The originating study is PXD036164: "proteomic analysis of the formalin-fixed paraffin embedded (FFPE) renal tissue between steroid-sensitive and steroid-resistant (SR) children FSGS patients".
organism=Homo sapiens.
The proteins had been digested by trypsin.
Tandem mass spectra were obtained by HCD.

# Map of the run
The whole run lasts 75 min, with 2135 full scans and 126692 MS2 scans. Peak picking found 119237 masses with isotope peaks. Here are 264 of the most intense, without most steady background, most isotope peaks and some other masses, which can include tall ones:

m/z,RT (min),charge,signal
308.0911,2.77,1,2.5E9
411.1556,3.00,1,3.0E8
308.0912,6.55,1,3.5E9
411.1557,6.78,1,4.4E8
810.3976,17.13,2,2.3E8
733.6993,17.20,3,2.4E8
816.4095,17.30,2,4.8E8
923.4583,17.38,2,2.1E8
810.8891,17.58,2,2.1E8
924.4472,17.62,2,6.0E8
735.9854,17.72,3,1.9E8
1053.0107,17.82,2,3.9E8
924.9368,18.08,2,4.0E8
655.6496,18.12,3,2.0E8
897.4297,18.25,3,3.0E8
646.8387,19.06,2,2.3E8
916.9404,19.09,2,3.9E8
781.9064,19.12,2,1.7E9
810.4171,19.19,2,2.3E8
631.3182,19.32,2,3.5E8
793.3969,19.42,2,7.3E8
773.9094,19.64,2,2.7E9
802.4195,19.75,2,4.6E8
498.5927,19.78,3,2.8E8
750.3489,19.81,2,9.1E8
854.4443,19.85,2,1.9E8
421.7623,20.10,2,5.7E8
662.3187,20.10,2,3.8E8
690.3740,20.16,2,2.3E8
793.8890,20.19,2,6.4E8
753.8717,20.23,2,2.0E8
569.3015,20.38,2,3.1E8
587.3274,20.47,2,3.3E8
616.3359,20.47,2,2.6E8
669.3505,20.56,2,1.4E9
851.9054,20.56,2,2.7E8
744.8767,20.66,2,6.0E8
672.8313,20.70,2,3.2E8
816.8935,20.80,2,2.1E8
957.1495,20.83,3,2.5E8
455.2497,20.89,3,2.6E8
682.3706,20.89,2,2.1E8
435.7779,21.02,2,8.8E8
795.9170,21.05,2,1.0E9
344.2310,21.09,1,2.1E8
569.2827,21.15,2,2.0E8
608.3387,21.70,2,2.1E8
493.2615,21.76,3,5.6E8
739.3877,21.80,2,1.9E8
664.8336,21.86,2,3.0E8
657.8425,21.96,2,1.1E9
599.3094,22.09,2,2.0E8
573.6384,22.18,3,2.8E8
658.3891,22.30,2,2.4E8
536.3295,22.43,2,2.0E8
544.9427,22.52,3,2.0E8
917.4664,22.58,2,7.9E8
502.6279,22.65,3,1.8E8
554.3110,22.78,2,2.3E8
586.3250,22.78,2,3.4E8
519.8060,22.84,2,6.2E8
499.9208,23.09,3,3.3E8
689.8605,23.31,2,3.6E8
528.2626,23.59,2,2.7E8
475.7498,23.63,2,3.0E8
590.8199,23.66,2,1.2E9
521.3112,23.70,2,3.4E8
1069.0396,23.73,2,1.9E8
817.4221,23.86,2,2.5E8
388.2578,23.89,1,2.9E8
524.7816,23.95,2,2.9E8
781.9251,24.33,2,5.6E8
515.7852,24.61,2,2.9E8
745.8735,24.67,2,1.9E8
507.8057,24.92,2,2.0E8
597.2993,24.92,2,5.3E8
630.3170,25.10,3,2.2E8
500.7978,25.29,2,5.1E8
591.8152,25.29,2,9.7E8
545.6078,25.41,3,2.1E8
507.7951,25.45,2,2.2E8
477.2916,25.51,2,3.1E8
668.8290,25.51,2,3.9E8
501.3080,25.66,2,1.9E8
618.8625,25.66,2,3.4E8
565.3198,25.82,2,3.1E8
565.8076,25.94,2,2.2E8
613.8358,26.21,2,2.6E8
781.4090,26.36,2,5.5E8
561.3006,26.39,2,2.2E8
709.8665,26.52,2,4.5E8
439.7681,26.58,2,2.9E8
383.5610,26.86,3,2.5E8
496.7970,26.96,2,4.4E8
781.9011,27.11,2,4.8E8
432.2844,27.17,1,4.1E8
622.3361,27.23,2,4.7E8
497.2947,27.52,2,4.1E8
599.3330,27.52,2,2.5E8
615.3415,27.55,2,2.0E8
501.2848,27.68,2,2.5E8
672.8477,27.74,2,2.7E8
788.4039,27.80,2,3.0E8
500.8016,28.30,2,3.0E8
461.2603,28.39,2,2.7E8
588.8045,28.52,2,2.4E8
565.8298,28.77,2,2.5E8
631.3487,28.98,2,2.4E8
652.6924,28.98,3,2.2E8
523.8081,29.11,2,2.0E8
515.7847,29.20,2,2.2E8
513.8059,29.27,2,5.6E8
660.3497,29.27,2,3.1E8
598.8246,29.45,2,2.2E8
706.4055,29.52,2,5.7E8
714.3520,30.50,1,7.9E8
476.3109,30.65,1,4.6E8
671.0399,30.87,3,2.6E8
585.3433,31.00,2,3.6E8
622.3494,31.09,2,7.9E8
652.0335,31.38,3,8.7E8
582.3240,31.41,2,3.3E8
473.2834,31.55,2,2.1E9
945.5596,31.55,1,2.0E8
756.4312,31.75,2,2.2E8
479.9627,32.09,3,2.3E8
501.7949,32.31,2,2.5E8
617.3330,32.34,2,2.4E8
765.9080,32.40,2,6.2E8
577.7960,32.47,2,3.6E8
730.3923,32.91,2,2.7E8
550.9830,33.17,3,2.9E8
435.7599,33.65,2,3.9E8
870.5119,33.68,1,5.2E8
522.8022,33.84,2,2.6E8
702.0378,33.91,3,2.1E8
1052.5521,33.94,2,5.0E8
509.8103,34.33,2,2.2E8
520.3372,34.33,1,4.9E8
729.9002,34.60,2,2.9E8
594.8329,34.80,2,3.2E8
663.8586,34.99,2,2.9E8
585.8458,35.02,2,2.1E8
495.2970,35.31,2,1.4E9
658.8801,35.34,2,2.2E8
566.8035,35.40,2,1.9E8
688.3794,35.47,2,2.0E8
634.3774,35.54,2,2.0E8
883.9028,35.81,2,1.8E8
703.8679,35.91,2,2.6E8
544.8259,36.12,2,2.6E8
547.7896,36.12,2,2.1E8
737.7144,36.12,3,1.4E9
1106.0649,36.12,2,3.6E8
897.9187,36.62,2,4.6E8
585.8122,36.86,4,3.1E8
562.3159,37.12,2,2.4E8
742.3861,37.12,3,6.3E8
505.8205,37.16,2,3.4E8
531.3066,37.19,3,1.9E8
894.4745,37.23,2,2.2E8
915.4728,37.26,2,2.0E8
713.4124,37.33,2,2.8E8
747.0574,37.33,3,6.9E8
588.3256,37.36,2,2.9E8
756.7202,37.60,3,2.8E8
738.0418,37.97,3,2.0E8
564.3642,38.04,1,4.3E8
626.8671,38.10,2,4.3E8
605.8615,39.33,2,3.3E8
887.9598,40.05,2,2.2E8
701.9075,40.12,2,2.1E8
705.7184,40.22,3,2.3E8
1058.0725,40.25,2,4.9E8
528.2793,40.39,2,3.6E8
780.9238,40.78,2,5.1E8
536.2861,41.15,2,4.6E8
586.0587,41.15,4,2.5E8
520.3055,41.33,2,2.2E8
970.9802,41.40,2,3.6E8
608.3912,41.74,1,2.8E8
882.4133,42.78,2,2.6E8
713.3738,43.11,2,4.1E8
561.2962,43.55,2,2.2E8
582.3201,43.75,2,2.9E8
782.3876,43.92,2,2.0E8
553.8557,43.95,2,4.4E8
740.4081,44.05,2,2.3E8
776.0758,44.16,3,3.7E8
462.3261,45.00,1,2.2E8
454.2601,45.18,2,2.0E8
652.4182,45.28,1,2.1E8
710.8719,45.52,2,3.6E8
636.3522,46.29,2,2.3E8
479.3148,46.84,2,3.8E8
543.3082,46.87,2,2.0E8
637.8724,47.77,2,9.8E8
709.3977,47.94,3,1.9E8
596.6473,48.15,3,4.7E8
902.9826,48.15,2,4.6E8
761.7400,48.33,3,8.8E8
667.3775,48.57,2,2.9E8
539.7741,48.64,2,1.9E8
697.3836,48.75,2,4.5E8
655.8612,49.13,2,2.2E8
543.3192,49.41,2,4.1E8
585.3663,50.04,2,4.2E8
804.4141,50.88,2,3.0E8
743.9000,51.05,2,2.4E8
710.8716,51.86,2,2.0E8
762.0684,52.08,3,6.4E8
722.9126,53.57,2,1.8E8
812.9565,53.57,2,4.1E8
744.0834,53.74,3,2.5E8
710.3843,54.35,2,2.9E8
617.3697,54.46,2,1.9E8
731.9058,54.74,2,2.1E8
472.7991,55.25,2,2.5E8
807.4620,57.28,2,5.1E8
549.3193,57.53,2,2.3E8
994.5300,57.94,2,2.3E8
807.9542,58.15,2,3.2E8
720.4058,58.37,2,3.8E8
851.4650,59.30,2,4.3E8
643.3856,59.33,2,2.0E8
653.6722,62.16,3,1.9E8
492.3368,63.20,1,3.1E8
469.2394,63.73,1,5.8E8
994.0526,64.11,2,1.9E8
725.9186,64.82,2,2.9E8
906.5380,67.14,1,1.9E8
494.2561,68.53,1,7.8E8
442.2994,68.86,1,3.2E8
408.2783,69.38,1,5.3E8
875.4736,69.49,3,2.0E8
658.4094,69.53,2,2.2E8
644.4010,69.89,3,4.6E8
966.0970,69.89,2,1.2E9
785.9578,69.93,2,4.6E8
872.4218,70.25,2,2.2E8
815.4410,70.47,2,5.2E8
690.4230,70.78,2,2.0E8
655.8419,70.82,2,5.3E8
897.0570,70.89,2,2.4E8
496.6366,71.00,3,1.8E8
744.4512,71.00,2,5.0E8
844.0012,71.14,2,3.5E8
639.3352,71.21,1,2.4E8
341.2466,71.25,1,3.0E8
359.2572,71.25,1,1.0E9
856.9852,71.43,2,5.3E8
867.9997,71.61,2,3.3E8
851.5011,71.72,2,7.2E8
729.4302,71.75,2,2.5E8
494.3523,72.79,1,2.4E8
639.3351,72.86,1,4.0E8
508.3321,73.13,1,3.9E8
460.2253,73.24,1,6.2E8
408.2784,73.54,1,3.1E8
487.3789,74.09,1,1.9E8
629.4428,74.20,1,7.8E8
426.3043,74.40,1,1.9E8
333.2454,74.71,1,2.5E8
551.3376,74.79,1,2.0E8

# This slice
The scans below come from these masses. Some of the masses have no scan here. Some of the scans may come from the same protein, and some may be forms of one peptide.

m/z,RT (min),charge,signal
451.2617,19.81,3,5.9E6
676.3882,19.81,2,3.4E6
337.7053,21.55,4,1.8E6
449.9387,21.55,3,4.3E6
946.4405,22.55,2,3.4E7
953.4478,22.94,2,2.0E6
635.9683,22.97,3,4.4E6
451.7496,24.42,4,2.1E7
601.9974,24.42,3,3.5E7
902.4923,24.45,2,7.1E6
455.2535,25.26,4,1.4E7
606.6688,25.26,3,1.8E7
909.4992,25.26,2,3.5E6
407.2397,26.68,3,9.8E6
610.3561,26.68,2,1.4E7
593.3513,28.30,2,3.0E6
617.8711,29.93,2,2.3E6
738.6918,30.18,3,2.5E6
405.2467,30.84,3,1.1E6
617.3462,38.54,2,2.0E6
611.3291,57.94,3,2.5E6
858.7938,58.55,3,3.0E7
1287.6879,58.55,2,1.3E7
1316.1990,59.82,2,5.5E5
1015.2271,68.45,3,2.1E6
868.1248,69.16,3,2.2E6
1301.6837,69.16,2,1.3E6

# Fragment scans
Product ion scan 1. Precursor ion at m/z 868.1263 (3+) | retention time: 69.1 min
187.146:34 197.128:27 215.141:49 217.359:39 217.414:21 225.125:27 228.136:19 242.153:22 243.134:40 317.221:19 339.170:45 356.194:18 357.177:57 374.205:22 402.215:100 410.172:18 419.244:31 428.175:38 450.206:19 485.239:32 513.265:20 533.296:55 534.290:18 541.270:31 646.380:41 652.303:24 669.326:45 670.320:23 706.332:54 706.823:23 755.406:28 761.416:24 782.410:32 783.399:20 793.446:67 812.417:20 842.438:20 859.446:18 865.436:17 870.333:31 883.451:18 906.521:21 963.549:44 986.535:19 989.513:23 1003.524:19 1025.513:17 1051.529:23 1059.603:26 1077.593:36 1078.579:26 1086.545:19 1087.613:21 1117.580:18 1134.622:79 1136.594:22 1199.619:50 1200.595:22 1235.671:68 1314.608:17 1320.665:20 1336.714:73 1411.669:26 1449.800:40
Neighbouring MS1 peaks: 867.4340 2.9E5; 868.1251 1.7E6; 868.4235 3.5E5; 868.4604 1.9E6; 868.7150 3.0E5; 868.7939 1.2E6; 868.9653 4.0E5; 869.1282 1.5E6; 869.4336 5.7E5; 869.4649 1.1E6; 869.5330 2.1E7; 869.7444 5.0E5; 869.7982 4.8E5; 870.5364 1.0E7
Best candidate: [Formyl]-TLNQPDSQLQLTTGNGLFLSEGLK [likely, 80%]
Peak assignments: 1134.622 [y11] | 1336.714 [y13] | 1235.671 [y12] | 793.446 [y7] | 357.177 [b3] | 533.296 [y5] | 215.141 [a2] | 339.170 [b3-H2O] | 669.326 [internal PDSQLQ] | 963.549 [y9] | 646.380 [y6] | 1449.800 [y14] | 243.134 [b2] | 1077.593 [y10] | 485.239 [b4] | 225.125 [b2-H2O] | 1059.603 [y10-H2O] | 242.153 [internal QL] | 906.521 [y8] | 317.221 [y3] | 228.136 [internal LN] | 1117.580 [y11-NH3] | 356.194 [internal LNQ]

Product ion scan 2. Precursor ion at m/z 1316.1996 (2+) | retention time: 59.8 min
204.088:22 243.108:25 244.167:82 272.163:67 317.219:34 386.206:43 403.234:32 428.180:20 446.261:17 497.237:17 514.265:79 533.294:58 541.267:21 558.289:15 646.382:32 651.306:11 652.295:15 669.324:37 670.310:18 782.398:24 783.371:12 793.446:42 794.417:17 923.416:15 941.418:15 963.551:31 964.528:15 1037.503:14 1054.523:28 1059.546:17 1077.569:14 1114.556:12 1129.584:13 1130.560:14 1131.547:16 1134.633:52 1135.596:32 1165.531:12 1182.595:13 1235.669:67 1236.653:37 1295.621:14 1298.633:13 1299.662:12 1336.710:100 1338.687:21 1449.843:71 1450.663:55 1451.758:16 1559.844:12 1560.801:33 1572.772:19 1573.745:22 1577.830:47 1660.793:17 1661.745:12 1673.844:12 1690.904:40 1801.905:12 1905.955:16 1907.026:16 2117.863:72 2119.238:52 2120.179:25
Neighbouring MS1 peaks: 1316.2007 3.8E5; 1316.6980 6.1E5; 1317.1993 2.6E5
Best candidate: [Carbamidomethyl]-TLNQPDSQLQLTTGNGLFLSEGLK [toss-up, 55%]
Peak assignments: 1336.710 [y13] | 244.167 [a2] | 514.265 [b4] | 272.163 [b2] | 1235.669 [y12] | 533.294 [y5] | 1134.633 [y11] | 1577.830 [y15] | 386.206 [b3] | 793.446 [y7] | 1690.904 [y16] | 669.324 [internal PDSQLQ] | 317.219 [y3] | 1560.801 [y15-NH3] | 646.382 [y6] | 963.551 [y9] | 1054.523 [b9] | 243.108 [internal NQ] | 428.180 [internal QPDS] | 446.261 [y4] | 1059.546 [y20²⁺] | 497.237 [b4-NH3] | 941.418 [b8] | 923.416 [b8-H2O] | 1037.503 [b9-NH3] | 1182.595 [b10] | 1559.844 [y15-H2O] | 1165.531 [b10-NH3]

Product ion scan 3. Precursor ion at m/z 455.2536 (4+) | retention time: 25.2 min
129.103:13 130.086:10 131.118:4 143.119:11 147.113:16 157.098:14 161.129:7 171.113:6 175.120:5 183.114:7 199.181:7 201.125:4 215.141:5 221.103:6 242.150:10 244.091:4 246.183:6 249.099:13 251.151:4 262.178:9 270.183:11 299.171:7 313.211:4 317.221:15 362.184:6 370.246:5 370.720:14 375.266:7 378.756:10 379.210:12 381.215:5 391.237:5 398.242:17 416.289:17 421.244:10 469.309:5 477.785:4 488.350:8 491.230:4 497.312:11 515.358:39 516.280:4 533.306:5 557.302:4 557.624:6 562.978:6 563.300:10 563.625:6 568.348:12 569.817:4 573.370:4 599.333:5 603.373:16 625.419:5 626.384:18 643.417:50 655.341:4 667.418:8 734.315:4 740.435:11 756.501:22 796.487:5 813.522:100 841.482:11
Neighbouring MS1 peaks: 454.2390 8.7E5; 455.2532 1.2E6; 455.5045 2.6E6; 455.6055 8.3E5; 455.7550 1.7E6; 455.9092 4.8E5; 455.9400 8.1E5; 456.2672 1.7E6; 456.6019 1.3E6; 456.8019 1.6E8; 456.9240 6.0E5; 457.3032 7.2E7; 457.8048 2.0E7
Best candidate: not identified

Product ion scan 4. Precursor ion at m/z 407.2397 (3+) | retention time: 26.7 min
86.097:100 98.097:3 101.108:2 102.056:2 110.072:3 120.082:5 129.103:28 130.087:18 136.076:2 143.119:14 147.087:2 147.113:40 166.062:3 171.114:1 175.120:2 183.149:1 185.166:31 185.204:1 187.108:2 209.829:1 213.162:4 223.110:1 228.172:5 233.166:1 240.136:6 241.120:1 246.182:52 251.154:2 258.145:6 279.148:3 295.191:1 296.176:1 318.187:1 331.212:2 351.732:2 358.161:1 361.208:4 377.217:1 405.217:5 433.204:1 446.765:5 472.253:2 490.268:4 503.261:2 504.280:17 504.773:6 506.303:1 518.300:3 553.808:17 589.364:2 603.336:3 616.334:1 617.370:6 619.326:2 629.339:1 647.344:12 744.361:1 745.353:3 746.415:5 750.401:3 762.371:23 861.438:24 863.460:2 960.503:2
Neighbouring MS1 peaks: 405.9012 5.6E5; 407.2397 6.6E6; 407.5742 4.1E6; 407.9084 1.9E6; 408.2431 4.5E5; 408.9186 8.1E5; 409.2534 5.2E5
Best candidate: LVDK[Methyl]FLEDVK [very likely, 85%]
Peak assignments: 86.097 [immonium L/I] | 246.182 [y2] | 147.113 [y1] | 185.166 [a2] | 129.103 [y1-H2O] | 130.087 [y1-NH3] | 553.808 [y9²⁺] | 504.280 [y8²⁺] | 617.370 [b5] | 258.145 [internal DK[Methyl]] | 120.082 [immonium F] | 446.765 [y7²⁺] | 405.217 [internal DK[Methyl]F] | 228.172 [y2-H2O] | 213.162 [b2] | 361.208 [y3] | 750.401 [y6] | 518.300 [internal DK[Methyl]FL] | 603.336 [y5] | 101.108 [immonium K] | 102.056 [immonium E] | 358.161 [internal LED]

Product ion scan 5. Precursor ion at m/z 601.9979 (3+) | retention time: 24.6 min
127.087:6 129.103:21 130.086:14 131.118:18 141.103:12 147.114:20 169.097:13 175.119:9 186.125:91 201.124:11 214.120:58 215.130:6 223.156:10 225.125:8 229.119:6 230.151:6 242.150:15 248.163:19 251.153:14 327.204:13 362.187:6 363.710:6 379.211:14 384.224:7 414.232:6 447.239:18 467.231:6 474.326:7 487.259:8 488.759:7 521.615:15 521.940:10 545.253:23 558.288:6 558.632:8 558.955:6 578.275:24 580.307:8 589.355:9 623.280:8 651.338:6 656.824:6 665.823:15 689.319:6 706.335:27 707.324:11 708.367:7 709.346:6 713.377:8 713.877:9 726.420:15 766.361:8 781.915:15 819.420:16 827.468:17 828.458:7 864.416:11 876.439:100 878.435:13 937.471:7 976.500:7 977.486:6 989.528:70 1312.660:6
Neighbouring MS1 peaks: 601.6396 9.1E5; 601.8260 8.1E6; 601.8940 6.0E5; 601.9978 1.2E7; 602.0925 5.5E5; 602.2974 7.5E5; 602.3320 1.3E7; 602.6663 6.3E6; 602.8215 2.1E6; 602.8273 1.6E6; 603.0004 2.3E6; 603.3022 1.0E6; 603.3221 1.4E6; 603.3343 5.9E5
Best candidate: LQHLENELTHDIITK [near certain, 99%]
Peak assignments: 129.103 [y1-H2O] | 147.114 [y1] | 248.163 [y2] | 827.468 [y7] | 781.915 [y13²⁺] | 521.615 [y13³⁺] | 242.150 [b2] | 665.823 [b11²⁺] | 726.420 [y6] | 130.086 [y1-NH3] | 379.211 [b3] | 864.416 [b7] | 589.355 [y5] | 713.877 [y12²⁺ M+1] | 225.125 [b2-NH3] | 713.377 [y12²⁺] | 474.326 [y4] | 656.824 [b11-H2O²⁺] | 362.187 [b3-NH3] | 363.710 [y6²⁺] | 230.151 [y2-H2O] | 1312.660 [y11] | 977.486 [b8] | 414.232 [y7²⁺]
Further peaks fit a co-eluting peptide: NVIGLQMGTNR (2+), giving 175.119 [y1] | 214.120 [b2] | 327.204 [b3] | 384.224 [b4] | 578.275 [y5] | 819.420 [y7] | 876.439 [y8]

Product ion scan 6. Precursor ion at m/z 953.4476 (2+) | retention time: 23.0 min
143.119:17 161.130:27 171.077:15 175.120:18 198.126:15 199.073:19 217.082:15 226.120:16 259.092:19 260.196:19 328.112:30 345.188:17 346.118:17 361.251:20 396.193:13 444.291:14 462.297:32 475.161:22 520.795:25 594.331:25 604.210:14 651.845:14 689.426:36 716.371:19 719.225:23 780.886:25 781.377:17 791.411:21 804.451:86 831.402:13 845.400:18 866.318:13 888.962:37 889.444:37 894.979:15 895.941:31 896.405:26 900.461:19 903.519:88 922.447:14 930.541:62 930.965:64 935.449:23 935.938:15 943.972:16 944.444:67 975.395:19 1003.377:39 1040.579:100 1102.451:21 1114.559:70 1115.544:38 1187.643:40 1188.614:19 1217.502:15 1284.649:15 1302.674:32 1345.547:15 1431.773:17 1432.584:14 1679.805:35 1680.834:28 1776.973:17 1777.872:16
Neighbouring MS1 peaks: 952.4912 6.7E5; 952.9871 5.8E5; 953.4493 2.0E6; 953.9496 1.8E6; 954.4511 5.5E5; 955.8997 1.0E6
Best candidate: none found

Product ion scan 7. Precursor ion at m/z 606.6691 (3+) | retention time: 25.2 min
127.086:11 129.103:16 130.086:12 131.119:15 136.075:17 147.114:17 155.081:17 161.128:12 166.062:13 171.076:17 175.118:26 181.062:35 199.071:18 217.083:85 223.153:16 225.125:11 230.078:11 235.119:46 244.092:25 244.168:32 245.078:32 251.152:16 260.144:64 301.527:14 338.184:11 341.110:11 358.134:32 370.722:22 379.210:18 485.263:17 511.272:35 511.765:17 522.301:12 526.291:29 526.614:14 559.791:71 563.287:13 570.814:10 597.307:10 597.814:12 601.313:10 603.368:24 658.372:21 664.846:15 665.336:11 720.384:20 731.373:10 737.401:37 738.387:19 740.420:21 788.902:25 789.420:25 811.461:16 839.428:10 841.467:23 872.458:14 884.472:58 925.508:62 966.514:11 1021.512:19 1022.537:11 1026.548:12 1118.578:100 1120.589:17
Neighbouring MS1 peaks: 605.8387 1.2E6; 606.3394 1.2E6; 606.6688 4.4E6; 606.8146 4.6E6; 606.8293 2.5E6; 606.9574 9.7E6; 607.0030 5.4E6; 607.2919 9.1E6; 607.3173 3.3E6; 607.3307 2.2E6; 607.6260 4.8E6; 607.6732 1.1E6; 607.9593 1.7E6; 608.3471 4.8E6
Best candidate: no reliable match

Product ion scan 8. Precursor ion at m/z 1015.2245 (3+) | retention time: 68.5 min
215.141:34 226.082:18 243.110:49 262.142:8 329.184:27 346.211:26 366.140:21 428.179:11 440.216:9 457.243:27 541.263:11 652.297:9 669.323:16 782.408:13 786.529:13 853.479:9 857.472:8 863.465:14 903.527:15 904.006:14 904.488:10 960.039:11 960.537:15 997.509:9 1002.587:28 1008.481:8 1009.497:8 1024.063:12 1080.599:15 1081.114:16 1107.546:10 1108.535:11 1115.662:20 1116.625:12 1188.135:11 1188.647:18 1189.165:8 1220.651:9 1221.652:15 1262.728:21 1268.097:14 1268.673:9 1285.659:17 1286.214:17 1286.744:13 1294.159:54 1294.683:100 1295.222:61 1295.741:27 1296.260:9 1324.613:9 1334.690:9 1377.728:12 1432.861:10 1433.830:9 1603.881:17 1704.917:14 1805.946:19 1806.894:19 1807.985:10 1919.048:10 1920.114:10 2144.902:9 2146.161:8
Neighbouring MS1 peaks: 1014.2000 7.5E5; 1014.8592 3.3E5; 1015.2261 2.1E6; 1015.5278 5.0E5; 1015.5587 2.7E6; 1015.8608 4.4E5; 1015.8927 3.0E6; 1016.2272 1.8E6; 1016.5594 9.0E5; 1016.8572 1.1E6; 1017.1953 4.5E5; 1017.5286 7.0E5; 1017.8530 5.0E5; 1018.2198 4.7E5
Best candidate: TLNQPDSQLQLTTGNGLFLSEGLK[Methyl]LVDK [toss-up, 60%]; alternatively TLNQPDSQLQLTTGNGLFLSE[Methyl]GLKLVDK [long shot, 25%]
Peak assignments under the best match: 215.141 [b2] | 1002.587 [y9] | 329.184 [b3] | 457.243 [b4] | 1262.728 [y11] | 1115.662 [y10] | 1603.881 [y15] | 1285.659 [b24²⁺] | 669.323 [b6] | 960.537 [y18²⁺ M+1] | 1080.599 [y20²⁺] | 1024.063 [y19²⁺] | 541.263 [internal PDSQL] | 960.039 [y18²⁺] | 1108.535 [b10-NH3] | 428.179 [internal QPDS] | 1432.861 [y13] | 1107.546 [b10-H2O] | 1919.048 [y18] | 652.297 [b6-NH3] | 997.509 [b9] | 440.216 [b4-NH3] | 1220.651 [b11-H2O] | 262.142 [y2]

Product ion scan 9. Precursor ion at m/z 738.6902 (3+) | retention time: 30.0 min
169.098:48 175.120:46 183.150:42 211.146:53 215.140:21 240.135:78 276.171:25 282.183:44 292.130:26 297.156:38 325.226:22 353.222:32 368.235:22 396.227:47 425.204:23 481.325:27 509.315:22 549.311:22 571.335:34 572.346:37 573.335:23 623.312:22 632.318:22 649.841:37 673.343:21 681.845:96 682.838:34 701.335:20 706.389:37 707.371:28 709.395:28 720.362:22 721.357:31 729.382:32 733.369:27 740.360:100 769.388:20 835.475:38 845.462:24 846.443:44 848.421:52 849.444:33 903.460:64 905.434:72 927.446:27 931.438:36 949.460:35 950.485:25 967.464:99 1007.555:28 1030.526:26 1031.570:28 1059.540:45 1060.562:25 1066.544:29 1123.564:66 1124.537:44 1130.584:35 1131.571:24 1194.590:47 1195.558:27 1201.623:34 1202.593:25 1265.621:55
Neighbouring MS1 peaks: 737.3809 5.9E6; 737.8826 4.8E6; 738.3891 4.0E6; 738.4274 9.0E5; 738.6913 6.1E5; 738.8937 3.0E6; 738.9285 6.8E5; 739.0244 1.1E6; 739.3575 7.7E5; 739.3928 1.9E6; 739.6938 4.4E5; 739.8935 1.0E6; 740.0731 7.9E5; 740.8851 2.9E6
Best candidate: LYHSEAFTVNFGDTEEAKK[Formyl] [long shot, 25%]; alternatively LYHSEAFTVNFGDTEEAK[Formyl]K [long shot, 15%]
Peak assignments under the best match: 905.434 [y8] | 1265.621 [y11] | 848.421 [b7] | 931.438 [b8-H2O] | 949.460 [b8] | 733.369 [y6] | 1030.526 [b9-H2O] | 632.318 [y5] | 673.343 [a6] | 701.335 [b6]

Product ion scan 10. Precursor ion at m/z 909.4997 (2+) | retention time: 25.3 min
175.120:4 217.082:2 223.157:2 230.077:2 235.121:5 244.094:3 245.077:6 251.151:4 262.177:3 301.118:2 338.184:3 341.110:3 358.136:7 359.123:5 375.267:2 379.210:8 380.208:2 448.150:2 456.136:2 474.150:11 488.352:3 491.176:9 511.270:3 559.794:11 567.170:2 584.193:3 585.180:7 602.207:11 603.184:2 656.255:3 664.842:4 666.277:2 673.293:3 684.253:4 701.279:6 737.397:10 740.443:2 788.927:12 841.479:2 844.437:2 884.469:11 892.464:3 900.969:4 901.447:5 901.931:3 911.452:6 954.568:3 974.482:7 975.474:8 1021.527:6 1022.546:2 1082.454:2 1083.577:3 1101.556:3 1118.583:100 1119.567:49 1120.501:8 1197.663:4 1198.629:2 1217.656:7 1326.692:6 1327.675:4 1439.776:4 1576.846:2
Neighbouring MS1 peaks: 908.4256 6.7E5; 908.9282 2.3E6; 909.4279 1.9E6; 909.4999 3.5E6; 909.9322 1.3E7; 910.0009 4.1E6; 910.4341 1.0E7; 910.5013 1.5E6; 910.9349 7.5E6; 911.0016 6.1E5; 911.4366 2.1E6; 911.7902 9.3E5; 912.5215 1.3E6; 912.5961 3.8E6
Best candidate: not identified

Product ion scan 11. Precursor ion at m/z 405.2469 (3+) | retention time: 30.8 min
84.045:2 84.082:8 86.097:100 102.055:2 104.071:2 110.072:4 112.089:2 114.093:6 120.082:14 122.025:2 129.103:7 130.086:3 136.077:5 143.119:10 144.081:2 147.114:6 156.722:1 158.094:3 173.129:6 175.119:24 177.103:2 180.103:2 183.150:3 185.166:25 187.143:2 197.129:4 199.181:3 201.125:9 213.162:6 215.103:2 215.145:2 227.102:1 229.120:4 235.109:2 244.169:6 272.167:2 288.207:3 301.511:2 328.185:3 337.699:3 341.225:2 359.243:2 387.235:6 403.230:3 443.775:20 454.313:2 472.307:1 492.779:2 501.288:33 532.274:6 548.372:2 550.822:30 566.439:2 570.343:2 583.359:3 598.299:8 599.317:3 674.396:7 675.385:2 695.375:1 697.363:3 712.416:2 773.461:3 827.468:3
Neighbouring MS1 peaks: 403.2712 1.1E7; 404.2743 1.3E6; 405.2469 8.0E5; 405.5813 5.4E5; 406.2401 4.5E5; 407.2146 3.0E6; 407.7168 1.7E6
Best candidate: IVDLVK[Methyl]ELDR [very likely, 90%]
Peak assignments: 86.097 [immonium L/I] | 501.288 [y8²⁺] | 550.822 [y9²⁺] | 185.166 [a2] | 175.119 [y1] | 443.775 [y7²⁺] | 201.125 [internal DL-CO] | 674.396 [y5] | 387.235 [y6²⁺] | 213.162 [b2] | 532.274 [y4] | 229.120 [internal DL] | 158.094 [y1-NH3] | 337.699 [y5²⁺] | 773.461 [y6] | 328.185 [b3] | 403.230 [y3] | 492.779 [y8-NH3²⁺] | 84.045 [immonium E-H2O] | 112.089 [immonium R-NH3] | 215.103 [internal VD] | 102.055 [immonium E]

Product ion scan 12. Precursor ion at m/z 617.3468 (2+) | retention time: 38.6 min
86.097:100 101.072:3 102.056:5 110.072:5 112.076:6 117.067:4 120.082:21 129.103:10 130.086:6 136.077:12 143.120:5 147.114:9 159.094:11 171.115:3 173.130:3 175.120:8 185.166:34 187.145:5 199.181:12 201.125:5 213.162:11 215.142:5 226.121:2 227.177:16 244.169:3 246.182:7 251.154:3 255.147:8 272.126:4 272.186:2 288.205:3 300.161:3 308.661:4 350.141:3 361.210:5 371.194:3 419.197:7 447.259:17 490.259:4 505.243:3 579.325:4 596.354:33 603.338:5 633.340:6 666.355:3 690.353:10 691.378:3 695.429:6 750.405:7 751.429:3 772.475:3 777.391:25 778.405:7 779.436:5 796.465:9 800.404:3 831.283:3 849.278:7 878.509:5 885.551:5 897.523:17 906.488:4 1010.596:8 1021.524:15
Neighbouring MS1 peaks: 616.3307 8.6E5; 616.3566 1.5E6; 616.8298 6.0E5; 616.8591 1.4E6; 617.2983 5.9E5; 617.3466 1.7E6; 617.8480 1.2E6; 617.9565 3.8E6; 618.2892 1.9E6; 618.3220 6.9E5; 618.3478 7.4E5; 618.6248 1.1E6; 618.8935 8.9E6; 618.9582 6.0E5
Compared with scan 4, the neutral mass is about 13.98 Da heavier. Shared peaks include that scan's b2, y1, y2, y3, y5 and y6.
Best candidate: LVDK[Formyl]FLEDVK [very likely, 90%]
Peak assignments: 86.097 [immonium L/I] | 185.166 [a2] | 120.082 [immonium F] | 1021.524 [y8] | 213.162 [b2] | 129.103 [y1-H2O] | 147.114 [y1] | 246.182 [y2] | 750.405 [y6] | 419.197 [internal DK[Formyl]F] | 130.086 [y1-NH3] | 102.056 [immonium E] | 603.338 [y5] | 361.210 [y3] | 490.259 [y4] | 906.488 [y7] | 371.194 [internal VDK[Formyl]]

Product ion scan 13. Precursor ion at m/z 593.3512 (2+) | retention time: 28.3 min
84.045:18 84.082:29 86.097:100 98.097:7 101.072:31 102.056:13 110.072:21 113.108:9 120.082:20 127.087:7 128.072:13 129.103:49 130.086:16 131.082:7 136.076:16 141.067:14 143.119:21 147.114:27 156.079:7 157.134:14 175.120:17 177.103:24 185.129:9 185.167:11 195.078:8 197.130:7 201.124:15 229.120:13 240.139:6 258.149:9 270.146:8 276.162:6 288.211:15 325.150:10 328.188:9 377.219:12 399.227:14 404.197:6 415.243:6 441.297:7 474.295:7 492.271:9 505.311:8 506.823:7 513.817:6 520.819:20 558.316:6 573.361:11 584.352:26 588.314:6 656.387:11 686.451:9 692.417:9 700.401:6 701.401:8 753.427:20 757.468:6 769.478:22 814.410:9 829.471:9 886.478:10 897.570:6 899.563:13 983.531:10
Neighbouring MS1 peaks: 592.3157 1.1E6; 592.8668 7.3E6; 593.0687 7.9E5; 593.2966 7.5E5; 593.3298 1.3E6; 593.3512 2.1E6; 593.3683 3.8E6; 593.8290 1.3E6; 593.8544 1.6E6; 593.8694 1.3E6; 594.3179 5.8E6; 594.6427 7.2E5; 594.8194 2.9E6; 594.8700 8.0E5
Best candidate: GTQGK[Formyl]IVDLVK [likely, 75%]
Peak assignments: 86.097 [immonium L/I] | 129.103 [y1-H2O] | 101.072 [immonium Q] | 84.082 [immonium K-NH3] | 147.114 [y1] | 84.045 [immonium Q-NH3] | 130.086 [y1-NH3] | 141.067 [b2-H2O] | 899.563 [y8] | 573.361 [y5] | 686.451 [y6] | 328.188 [internal IVD] | 505.311 [y9-H2O²⁺] | 131.082 [a2] | 474.295 [y4]

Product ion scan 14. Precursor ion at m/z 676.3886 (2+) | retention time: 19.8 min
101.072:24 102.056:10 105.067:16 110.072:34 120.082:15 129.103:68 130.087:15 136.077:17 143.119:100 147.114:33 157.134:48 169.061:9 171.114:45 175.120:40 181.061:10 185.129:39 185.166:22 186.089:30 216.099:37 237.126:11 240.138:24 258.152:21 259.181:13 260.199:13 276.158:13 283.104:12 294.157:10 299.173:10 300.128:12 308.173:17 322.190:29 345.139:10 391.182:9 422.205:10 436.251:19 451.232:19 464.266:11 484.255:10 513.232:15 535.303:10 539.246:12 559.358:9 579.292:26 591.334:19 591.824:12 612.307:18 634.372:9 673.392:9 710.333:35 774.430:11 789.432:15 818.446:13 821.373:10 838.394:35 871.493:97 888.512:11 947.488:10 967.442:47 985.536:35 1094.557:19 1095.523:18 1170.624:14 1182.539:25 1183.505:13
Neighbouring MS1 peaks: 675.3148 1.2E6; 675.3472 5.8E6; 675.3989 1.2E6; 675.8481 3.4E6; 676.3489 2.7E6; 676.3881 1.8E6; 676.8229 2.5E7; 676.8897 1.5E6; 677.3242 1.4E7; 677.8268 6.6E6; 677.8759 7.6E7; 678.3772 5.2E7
Best candidate: AVHK[Formyl]AVLTIDEK [very likely, 90%]
Peak assignments: 143.119 [a2] | 871.493 [y8-NH3] | 129.103 [y1-H2O] | 171.114 [b2] | 110.072 [immonium H] | 147.114 [y1] | 591.334 [y10²⁺] | 436.251 [y8-NH3²⁺] | 308.173 [b3] | 130.087 [y1-NH3] | 276.158 [y2] | 464.266 [b4] | 888.512 [y8] | 535.303 [b5] | 102.056 [immonium E] | 634.372 [b6] | 391.182 [y3]

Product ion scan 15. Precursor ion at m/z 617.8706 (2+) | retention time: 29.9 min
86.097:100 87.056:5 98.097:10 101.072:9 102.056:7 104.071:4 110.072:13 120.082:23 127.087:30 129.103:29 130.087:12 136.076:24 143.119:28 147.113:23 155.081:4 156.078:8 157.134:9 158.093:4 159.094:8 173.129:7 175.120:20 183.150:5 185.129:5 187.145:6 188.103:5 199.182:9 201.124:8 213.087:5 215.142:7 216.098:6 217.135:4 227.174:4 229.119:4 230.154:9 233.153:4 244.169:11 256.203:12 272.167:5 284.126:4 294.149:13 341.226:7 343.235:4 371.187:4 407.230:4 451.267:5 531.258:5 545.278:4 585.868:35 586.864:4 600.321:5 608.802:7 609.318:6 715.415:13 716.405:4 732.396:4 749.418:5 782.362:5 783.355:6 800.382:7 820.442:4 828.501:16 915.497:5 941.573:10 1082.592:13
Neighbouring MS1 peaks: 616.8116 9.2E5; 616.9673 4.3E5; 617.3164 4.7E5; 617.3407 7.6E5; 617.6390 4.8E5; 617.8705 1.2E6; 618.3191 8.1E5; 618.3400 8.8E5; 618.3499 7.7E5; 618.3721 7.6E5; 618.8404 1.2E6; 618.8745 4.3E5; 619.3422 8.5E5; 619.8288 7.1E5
Best candidate: K[Methyl]LSSWVLLM[Oxidation]K [very likely, 90%]
Peak assignments: 86.097 [immonium L/I] | 585.868 [precursor-CH4SO²⁺] | 129.103 [y1-H2O] | 147.113 [y1] | 828.501 [b7] | 715.415 [b6] | 294.149 [y2] | 256.203 [b2] | 130.087 [y1-NH3] | 159.094 [immonium W] | 407.230 [y3] | 343.235 [b3]

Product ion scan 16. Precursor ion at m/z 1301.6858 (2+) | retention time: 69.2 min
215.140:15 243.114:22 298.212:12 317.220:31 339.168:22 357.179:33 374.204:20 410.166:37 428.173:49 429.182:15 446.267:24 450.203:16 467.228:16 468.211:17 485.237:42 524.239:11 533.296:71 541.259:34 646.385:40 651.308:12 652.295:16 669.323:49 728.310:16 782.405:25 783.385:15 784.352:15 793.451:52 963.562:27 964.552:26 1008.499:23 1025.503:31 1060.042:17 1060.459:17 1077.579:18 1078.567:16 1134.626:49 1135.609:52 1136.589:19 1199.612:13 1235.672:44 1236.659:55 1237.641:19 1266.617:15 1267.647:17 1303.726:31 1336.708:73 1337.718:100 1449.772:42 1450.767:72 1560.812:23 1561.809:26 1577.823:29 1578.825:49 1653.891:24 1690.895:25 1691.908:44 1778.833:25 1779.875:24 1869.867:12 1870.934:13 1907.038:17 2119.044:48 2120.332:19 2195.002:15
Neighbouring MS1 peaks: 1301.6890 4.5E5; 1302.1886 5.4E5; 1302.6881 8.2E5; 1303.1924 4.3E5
Best candidate: [Formyl]-TLNQPDSQLQLTTGNGLFLSEGLK [very likely, 85%]
Peak assignments: 1337.718 [y13 M+1] | 1336.708 [y13] | 1450.767 [y14 M+1] | 533.296 [y5] | 793.451 [y7] | 1134.626 [y11] | 669.323 [internal PDSQLQ] | 1578.825 [y15 M+1] | 1235.672 [y12] | 1449.772 [y14] | 485.237 [b4] | 646.385 [y6] | 357.179 [b3] | 1025.503 [b9] | 317.220 [y3] | 1577.823 [y15] | 963.562 [y9] | 1561.809 [y15-NH3 M+1] | 446.267 [y4] | 1560.812 [y15-NH3] | 339.168 [b3-H2O] | 1077.579 [y10] | 468.211 [b4-NH3] | 467.228 [b4-H2O] | 1266.617 [b11] | 215.140 [a2] | 784.352 [b7]

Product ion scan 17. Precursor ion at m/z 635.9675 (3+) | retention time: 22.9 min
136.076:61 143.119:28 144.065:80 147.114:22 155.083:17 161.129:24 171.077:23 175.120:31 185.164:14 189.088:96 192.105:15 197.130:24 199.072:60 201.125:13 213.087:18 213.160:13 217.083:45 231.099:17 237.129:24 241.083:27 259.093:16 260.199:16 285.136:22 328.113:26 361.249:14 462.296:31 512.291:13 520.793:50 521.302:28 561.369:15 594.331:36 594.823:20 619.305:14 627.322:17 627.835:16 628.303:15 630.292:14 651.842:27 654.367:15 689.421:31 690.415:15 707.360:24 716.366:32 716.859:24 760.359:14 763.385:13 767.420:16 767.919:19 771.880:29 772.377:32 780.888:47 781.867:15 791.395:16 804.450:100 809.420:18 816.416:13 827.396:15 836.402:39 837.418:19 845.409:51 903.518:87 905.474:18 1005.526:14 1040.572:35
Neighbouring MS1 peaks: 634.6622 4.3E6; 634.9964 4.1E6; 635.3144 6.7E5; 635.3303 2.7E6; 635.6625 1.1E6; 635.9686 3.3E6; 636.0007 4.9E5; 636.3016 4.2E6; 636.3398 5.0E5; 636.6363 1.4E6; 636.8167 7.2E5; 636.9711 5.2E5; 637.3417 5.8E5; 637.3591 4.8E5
Best candidate: no confident match

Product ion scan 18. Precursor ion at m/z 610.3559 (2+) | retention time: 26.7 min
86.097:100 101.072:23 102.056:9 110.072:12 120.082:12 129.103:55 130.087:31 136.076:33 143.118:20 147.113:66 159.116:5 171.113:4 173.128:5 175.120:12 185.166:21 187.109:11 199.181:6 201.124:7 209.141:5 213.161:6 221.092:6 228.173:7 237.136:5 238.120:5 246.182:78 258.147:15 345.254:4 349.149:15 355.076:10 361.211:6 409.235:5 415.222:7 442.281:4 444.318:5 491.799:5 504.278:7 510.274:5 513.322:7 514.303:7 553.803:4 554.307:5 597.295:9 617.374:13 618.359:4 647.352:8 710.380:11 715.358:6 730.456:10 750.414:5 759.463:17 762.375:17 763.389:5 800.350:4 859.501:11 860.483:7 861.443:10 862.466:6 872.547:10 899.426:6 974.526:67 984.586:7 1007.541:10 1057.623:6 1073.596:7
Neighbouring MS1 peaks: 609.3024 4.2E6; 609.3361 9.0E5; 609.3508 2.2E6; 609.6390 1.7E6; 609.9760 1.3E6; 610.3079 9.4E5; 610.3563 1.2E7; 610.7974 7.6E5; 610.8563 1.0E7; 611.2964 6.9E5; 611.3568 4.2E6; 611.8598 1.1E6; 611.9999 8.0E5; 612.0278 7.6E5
Best candidate: none found

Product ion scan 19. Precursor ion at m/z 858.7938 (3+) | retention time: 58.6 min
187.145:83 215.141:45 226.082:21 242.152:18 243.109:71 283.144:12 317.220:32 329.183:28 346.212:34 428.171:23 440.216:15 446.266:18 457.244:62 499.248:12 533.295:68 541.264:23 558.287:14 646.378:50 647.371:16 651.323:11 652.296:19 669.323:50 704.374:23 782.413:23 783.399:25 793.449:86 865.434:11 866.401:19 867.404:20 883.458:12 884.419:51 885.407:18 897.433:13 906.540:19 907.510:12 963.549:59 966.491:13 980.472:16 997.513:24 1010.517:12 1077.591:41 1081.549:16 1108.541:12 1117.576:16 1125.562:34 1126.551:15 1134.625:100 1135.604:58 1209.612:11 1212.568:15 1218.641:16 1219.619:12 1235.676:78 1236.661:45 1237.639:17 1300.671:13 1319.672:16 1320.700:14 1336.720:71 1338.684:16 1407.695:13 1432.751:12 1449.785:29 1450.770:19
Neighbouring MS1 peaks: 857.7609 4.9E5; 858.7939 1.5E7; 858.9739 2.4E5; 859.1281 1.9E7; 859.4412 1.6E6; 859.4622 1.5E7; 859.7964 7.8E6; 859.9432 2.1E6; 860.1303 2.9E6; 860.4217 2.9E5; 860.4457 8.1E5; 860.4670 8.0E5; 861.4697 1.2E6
Against scan 16, this peptide measures about 28.00 Da lighter. The peaks in common include scan 16's y6, y7, y9, y10, y11, y12, y13 and y14. Shifted by that mass: scan 16's b3 to 329.183, b4 to 457.244, b9 to 997.513.
Best candidate: TLNQPDSQLQLTTGNGLFLSEGLK [near certain, 99%]
Peak assignments: 1134.625 [y11] | 793.449 [y7] | 187.145 [a2] | 1235.676 [y12] | 1336.720 [y13] | 243.109 [internal NQ] | 533.295 [y5] | 457.244 [b4] | 963.549 [y9] | 884.419 [b8] | 646.378 [y6] | 669.323 [b6] | 215.141 [b2] | 1077.591 [y10] | 1125.562 [b10] | 317.220 [y3] | 1449.785 [y14] | 329.183 [b3] | 997.513 [b9] | 541.264 [internal PDSQL] | 867.404 [b8-NH3] | 866.401 [b8-H2O] | 906.540 [y8] | 652.296 [b6-NH3] | 242.152 [internal QL] | 446.266 [y4] | 1319.672 [y13-NH3] | 1218.641 [y12-NH3] | 1117.576 [y11-NH3] | 980.472 [b9-NH3] | 440.216 [b4-NH3] | 1108.541 [b10-NH3] | 1432.751 [y14-NH3] | 651.323 [b6-H2O]

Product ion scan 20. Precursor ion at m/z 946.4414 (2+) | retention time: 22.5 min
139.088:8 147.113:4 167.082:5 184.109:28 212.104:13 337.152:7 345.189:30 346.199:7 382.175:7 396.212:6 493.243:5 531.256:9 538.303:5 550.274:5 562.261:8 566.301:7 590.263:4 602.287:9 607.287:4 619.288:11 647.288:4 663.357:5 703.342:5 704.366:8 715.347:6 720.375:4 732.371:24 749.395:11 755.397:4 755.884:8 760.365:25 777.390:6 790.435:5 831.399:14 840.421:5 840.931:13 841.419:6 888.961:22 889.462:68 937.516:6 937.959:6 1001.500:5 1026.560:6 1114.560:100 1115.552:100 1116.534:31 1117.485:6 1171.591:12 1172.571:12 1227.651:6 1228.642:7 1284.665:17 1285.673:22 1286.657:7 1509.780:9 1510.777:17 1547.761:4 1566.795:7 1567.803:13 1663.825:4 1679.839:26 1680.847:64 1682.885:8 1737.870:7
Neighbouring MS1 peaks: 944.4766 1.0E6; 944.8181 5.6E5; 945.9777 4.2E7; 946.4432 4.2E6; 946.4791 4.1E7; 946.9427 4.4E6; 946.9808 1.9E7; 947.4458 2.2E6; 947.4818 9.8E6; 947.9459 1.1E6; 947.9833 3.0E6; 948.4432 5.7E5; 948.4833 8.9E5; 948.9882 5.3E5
Best candidate: DTEEEDFHVDQVTTVK [toss-up, 60%]
Peak assignments: 1026.560 [y9] | 790.435 [y7] | 147.113 [y1]

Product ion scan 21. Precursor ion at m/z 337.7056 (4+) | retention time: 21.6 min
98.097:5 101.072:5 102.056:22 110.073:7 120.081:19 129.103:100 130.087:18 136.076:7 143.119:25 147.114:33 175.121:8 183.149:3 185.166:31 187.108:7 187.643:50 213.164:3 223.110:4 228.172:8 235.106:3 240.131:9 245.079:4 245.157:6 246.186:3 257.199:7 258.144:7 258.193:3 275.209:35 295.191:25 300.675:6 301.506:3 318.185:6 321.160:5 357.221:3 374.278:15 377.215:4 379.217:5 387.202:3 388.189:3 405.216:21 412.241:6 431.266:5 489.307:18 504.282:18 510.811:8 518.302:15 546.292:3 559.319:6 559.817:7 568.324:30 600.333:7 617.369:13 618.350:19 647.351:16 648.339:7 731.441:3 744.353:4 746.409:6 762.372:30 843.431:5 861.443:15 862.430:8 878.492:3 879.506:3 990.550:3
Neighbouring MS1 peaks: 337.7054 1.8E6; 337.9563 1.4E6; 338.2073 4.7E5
Against scan 4, the neutral mass is about 128.10 Da heavier. Recurring here: scan 4's b2, b5 and y1. Shifted by that mass, divided by the ion's charge: that scan's y2 to 374.278 (y3 here), y3 to 489.307 (y4 here), y5 to 731.441 (y6 here), y7²⁺ to 510.811 (y8²⁺ here), y8²⁺ to 568.324 (y9²⁺ here).
Best candidate: LVDK[Methyl]FLEDVKK [very likely, 85%]
Peak assignments: 129.103 [y1-H2O] | 187.643 [y3²⁺] | 275.209 [y2] | 147.114 [y1] | 185.166 [a2] | 568.324 [y9²⁺] | 102.056 [immonium E] | 405.216 [internal DK[Methyl]F] | 120.081 [immonium F] | 618.350 [y5] | 489.307 [y4] | 504.282 [internal VDK[Methyl]F] | 130.087 [y1-NH3] | 374.278 [y3] | 518.302 [internal DK[Methyl]FL] | 617.369 [b5] | 228.172 [internal VK] | 510.811 [y8²⁺] | 257.199 [y2-H2O] | 559.817 [y9-NH3²⁺] | 258.144 [internal DK[Methyl]] | 300.675 [b5-NH3²⁺] | 245.157 [y4²⁺] | 412.241 [y10³⁺] | 559.319 [y9-H2O²⁺] | 379.217 [y9³⁺] | 245.079 [internal ED] | 213.164 [b2] | 357.221 [b6-NH3²⁺] | 731.441 [y6]

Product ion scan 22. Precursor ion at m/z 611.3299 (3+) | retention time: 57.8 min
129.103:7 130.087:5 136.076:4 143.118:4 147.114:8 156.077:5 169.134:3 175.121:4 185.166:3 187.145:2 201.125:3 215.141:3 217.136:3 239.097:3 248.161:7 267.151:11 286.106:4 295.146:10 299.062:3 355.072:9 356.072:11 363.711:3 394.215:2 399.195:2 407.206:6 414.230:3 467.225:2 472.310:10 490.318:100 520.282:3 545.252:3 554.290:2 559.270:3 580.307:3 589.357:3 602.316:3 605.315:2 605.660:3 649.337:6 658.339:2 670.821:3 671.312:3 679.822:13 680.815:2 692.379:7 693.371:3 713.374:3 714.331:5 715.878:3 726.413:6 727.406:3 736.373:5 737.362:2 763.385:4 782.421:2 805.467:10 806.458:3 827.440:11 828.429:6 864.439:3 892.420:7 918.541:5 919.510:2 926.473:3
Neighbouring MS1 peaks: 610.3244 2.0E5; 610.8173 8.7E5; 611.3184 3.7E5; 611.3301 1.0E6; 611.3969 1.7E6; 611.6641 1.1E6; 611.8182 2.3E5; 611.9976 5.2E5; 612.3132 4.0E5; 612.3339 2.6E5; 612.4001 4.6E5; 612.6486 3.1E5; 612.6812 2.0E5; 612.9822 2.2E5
Against scan 5, the neutral mass is about 28.00 Da heavier. The peaks in common include scan 5's y1, y2, y5, y6, y6²⁺, y7²⁺ and y12²⁺. Shifted by that mass, divided by the ion's charge: that scan's b3 to 407.206, b7 to 892.420, b11²⁺ to 679.822.
Best candidate: [Formyl]-LQHLENELTHDIITK [very likely, 85%]
Peak assignments: 679.822 [b11²⁺] | 147.114 [y1] | 129.103 [y1-H2O] | 892.420 [b7] | 248.161 [y2] | 407.206 [b3] | 726.413 [y6] | 649.337 [b5] | 130.087 [y1-NH3] | 736.373 [b12²⁺] | 763.385 [b6] | 520.282 [b4] | 414.230 [y7²⁺] | 589.357 [y5] | 605.660 [precursor-NH3³⁺] | 671.312 [b11-NH3²⁺] | 713.374 [y12²⁺] | 670.821 [b11-H2O²⁺] | 363.711 [y6²⁺] | 467.225 [internal LTHD] | 605.315 [precursor-H2O³⁺]

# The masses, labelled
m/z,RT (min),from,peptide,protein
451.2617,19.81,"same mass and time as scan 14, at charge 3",AVHK[Formyl]AVLTIDEK,SERPINA1
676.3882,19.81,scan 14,AVHK[Formyl]AVLTIDEK,SERPINA1
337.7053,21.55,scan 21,LVDK[Methyl]FLEDVKK,SERPINA1
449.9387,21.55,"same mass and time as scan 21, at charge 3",LVDK[Methyl]FLEDVKK,SERPINA1
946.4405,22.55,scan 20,DTEEEDFHVDQVTTVK (uncertain),"SERPINA1, if the peptide is right"
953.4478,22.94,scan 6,unknown,-
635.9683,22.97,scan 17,unknown,-
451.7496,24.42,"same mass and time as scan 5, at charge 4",LQHLENELTHDIITK,SERPINA1
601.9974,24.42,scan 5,LQHLENELTHDIITK,SERPINA1
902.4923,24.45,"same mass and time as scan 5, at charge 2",LQHLENELTHDIITK,SERPINA1
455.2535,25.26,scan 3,unknown,-
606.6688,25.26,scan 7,unknown,-
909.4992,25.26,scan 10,unknown,-
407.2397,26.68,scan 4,LVDK[Methyl]FLEDVK,SERPINA1
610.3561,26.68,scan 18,unknown,-
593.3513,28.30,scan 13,GTQGK[Formyl]IVDLVK (uncertain),"SERPINA1, if the peptide is right"
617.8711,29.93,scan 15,K[Methyl]LSSWVLLM[Oxidation]K,SERPINA1
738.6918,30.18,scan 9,LYHSEAFTVNFGDTEEAKK[Formyl] (only a guess),"SERPINA1, if the peptide is right"
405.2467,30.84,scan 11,IVDLVK[Methyl]ELDR,SERPINA1
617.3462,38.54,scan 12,LVDK[Formyl]FLEDVK,SERPINA1
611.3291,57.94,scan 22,[Formyl]-LQHLENELTHDIITK,SERPINA1
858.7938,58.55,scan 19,TLNQPDSQLQLTTGNGLFLSEGLK,SERPINA1
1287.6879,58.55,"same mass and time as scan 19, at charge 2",TLNQPDSQLQLTTGNGLFLSEGLK,SERPINA1
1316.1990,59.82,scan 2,[Carbamidomethyl]-TLNQPDSQLQLTTGNGLFLSEGLK (uncertain),"SERPINA1, if the peptide is right"
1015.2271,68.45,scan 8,TLNQPDSQLQLTTGNGLFLSEGLK[Methyl]LVDK (uncertain),"SERPINA1, if the peptide is right"
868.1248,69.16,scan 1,[Formyl]-TLNQPDSQLQLTTGNGLFLSEGLK (uncertain),"SERPINA1, if the peptide is right"
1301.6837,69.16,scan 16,[Formyl]-TLNQPDSQLQLTTGNGLFLSEGLK,SERPINA1

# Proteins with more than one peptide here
- Scans 4, 5, 11, 12, 14, 15, 16, 19, 21 and 22: 7 peptides of Alpha-1-antitrypsin (SERPINA1, P01009). These scans cover residues 126-160, 193-202, 258-267, 284-298 and 356-367 of its 418 residues. Scans 1, 2, 8, 9, 13 and 20 may belong here too.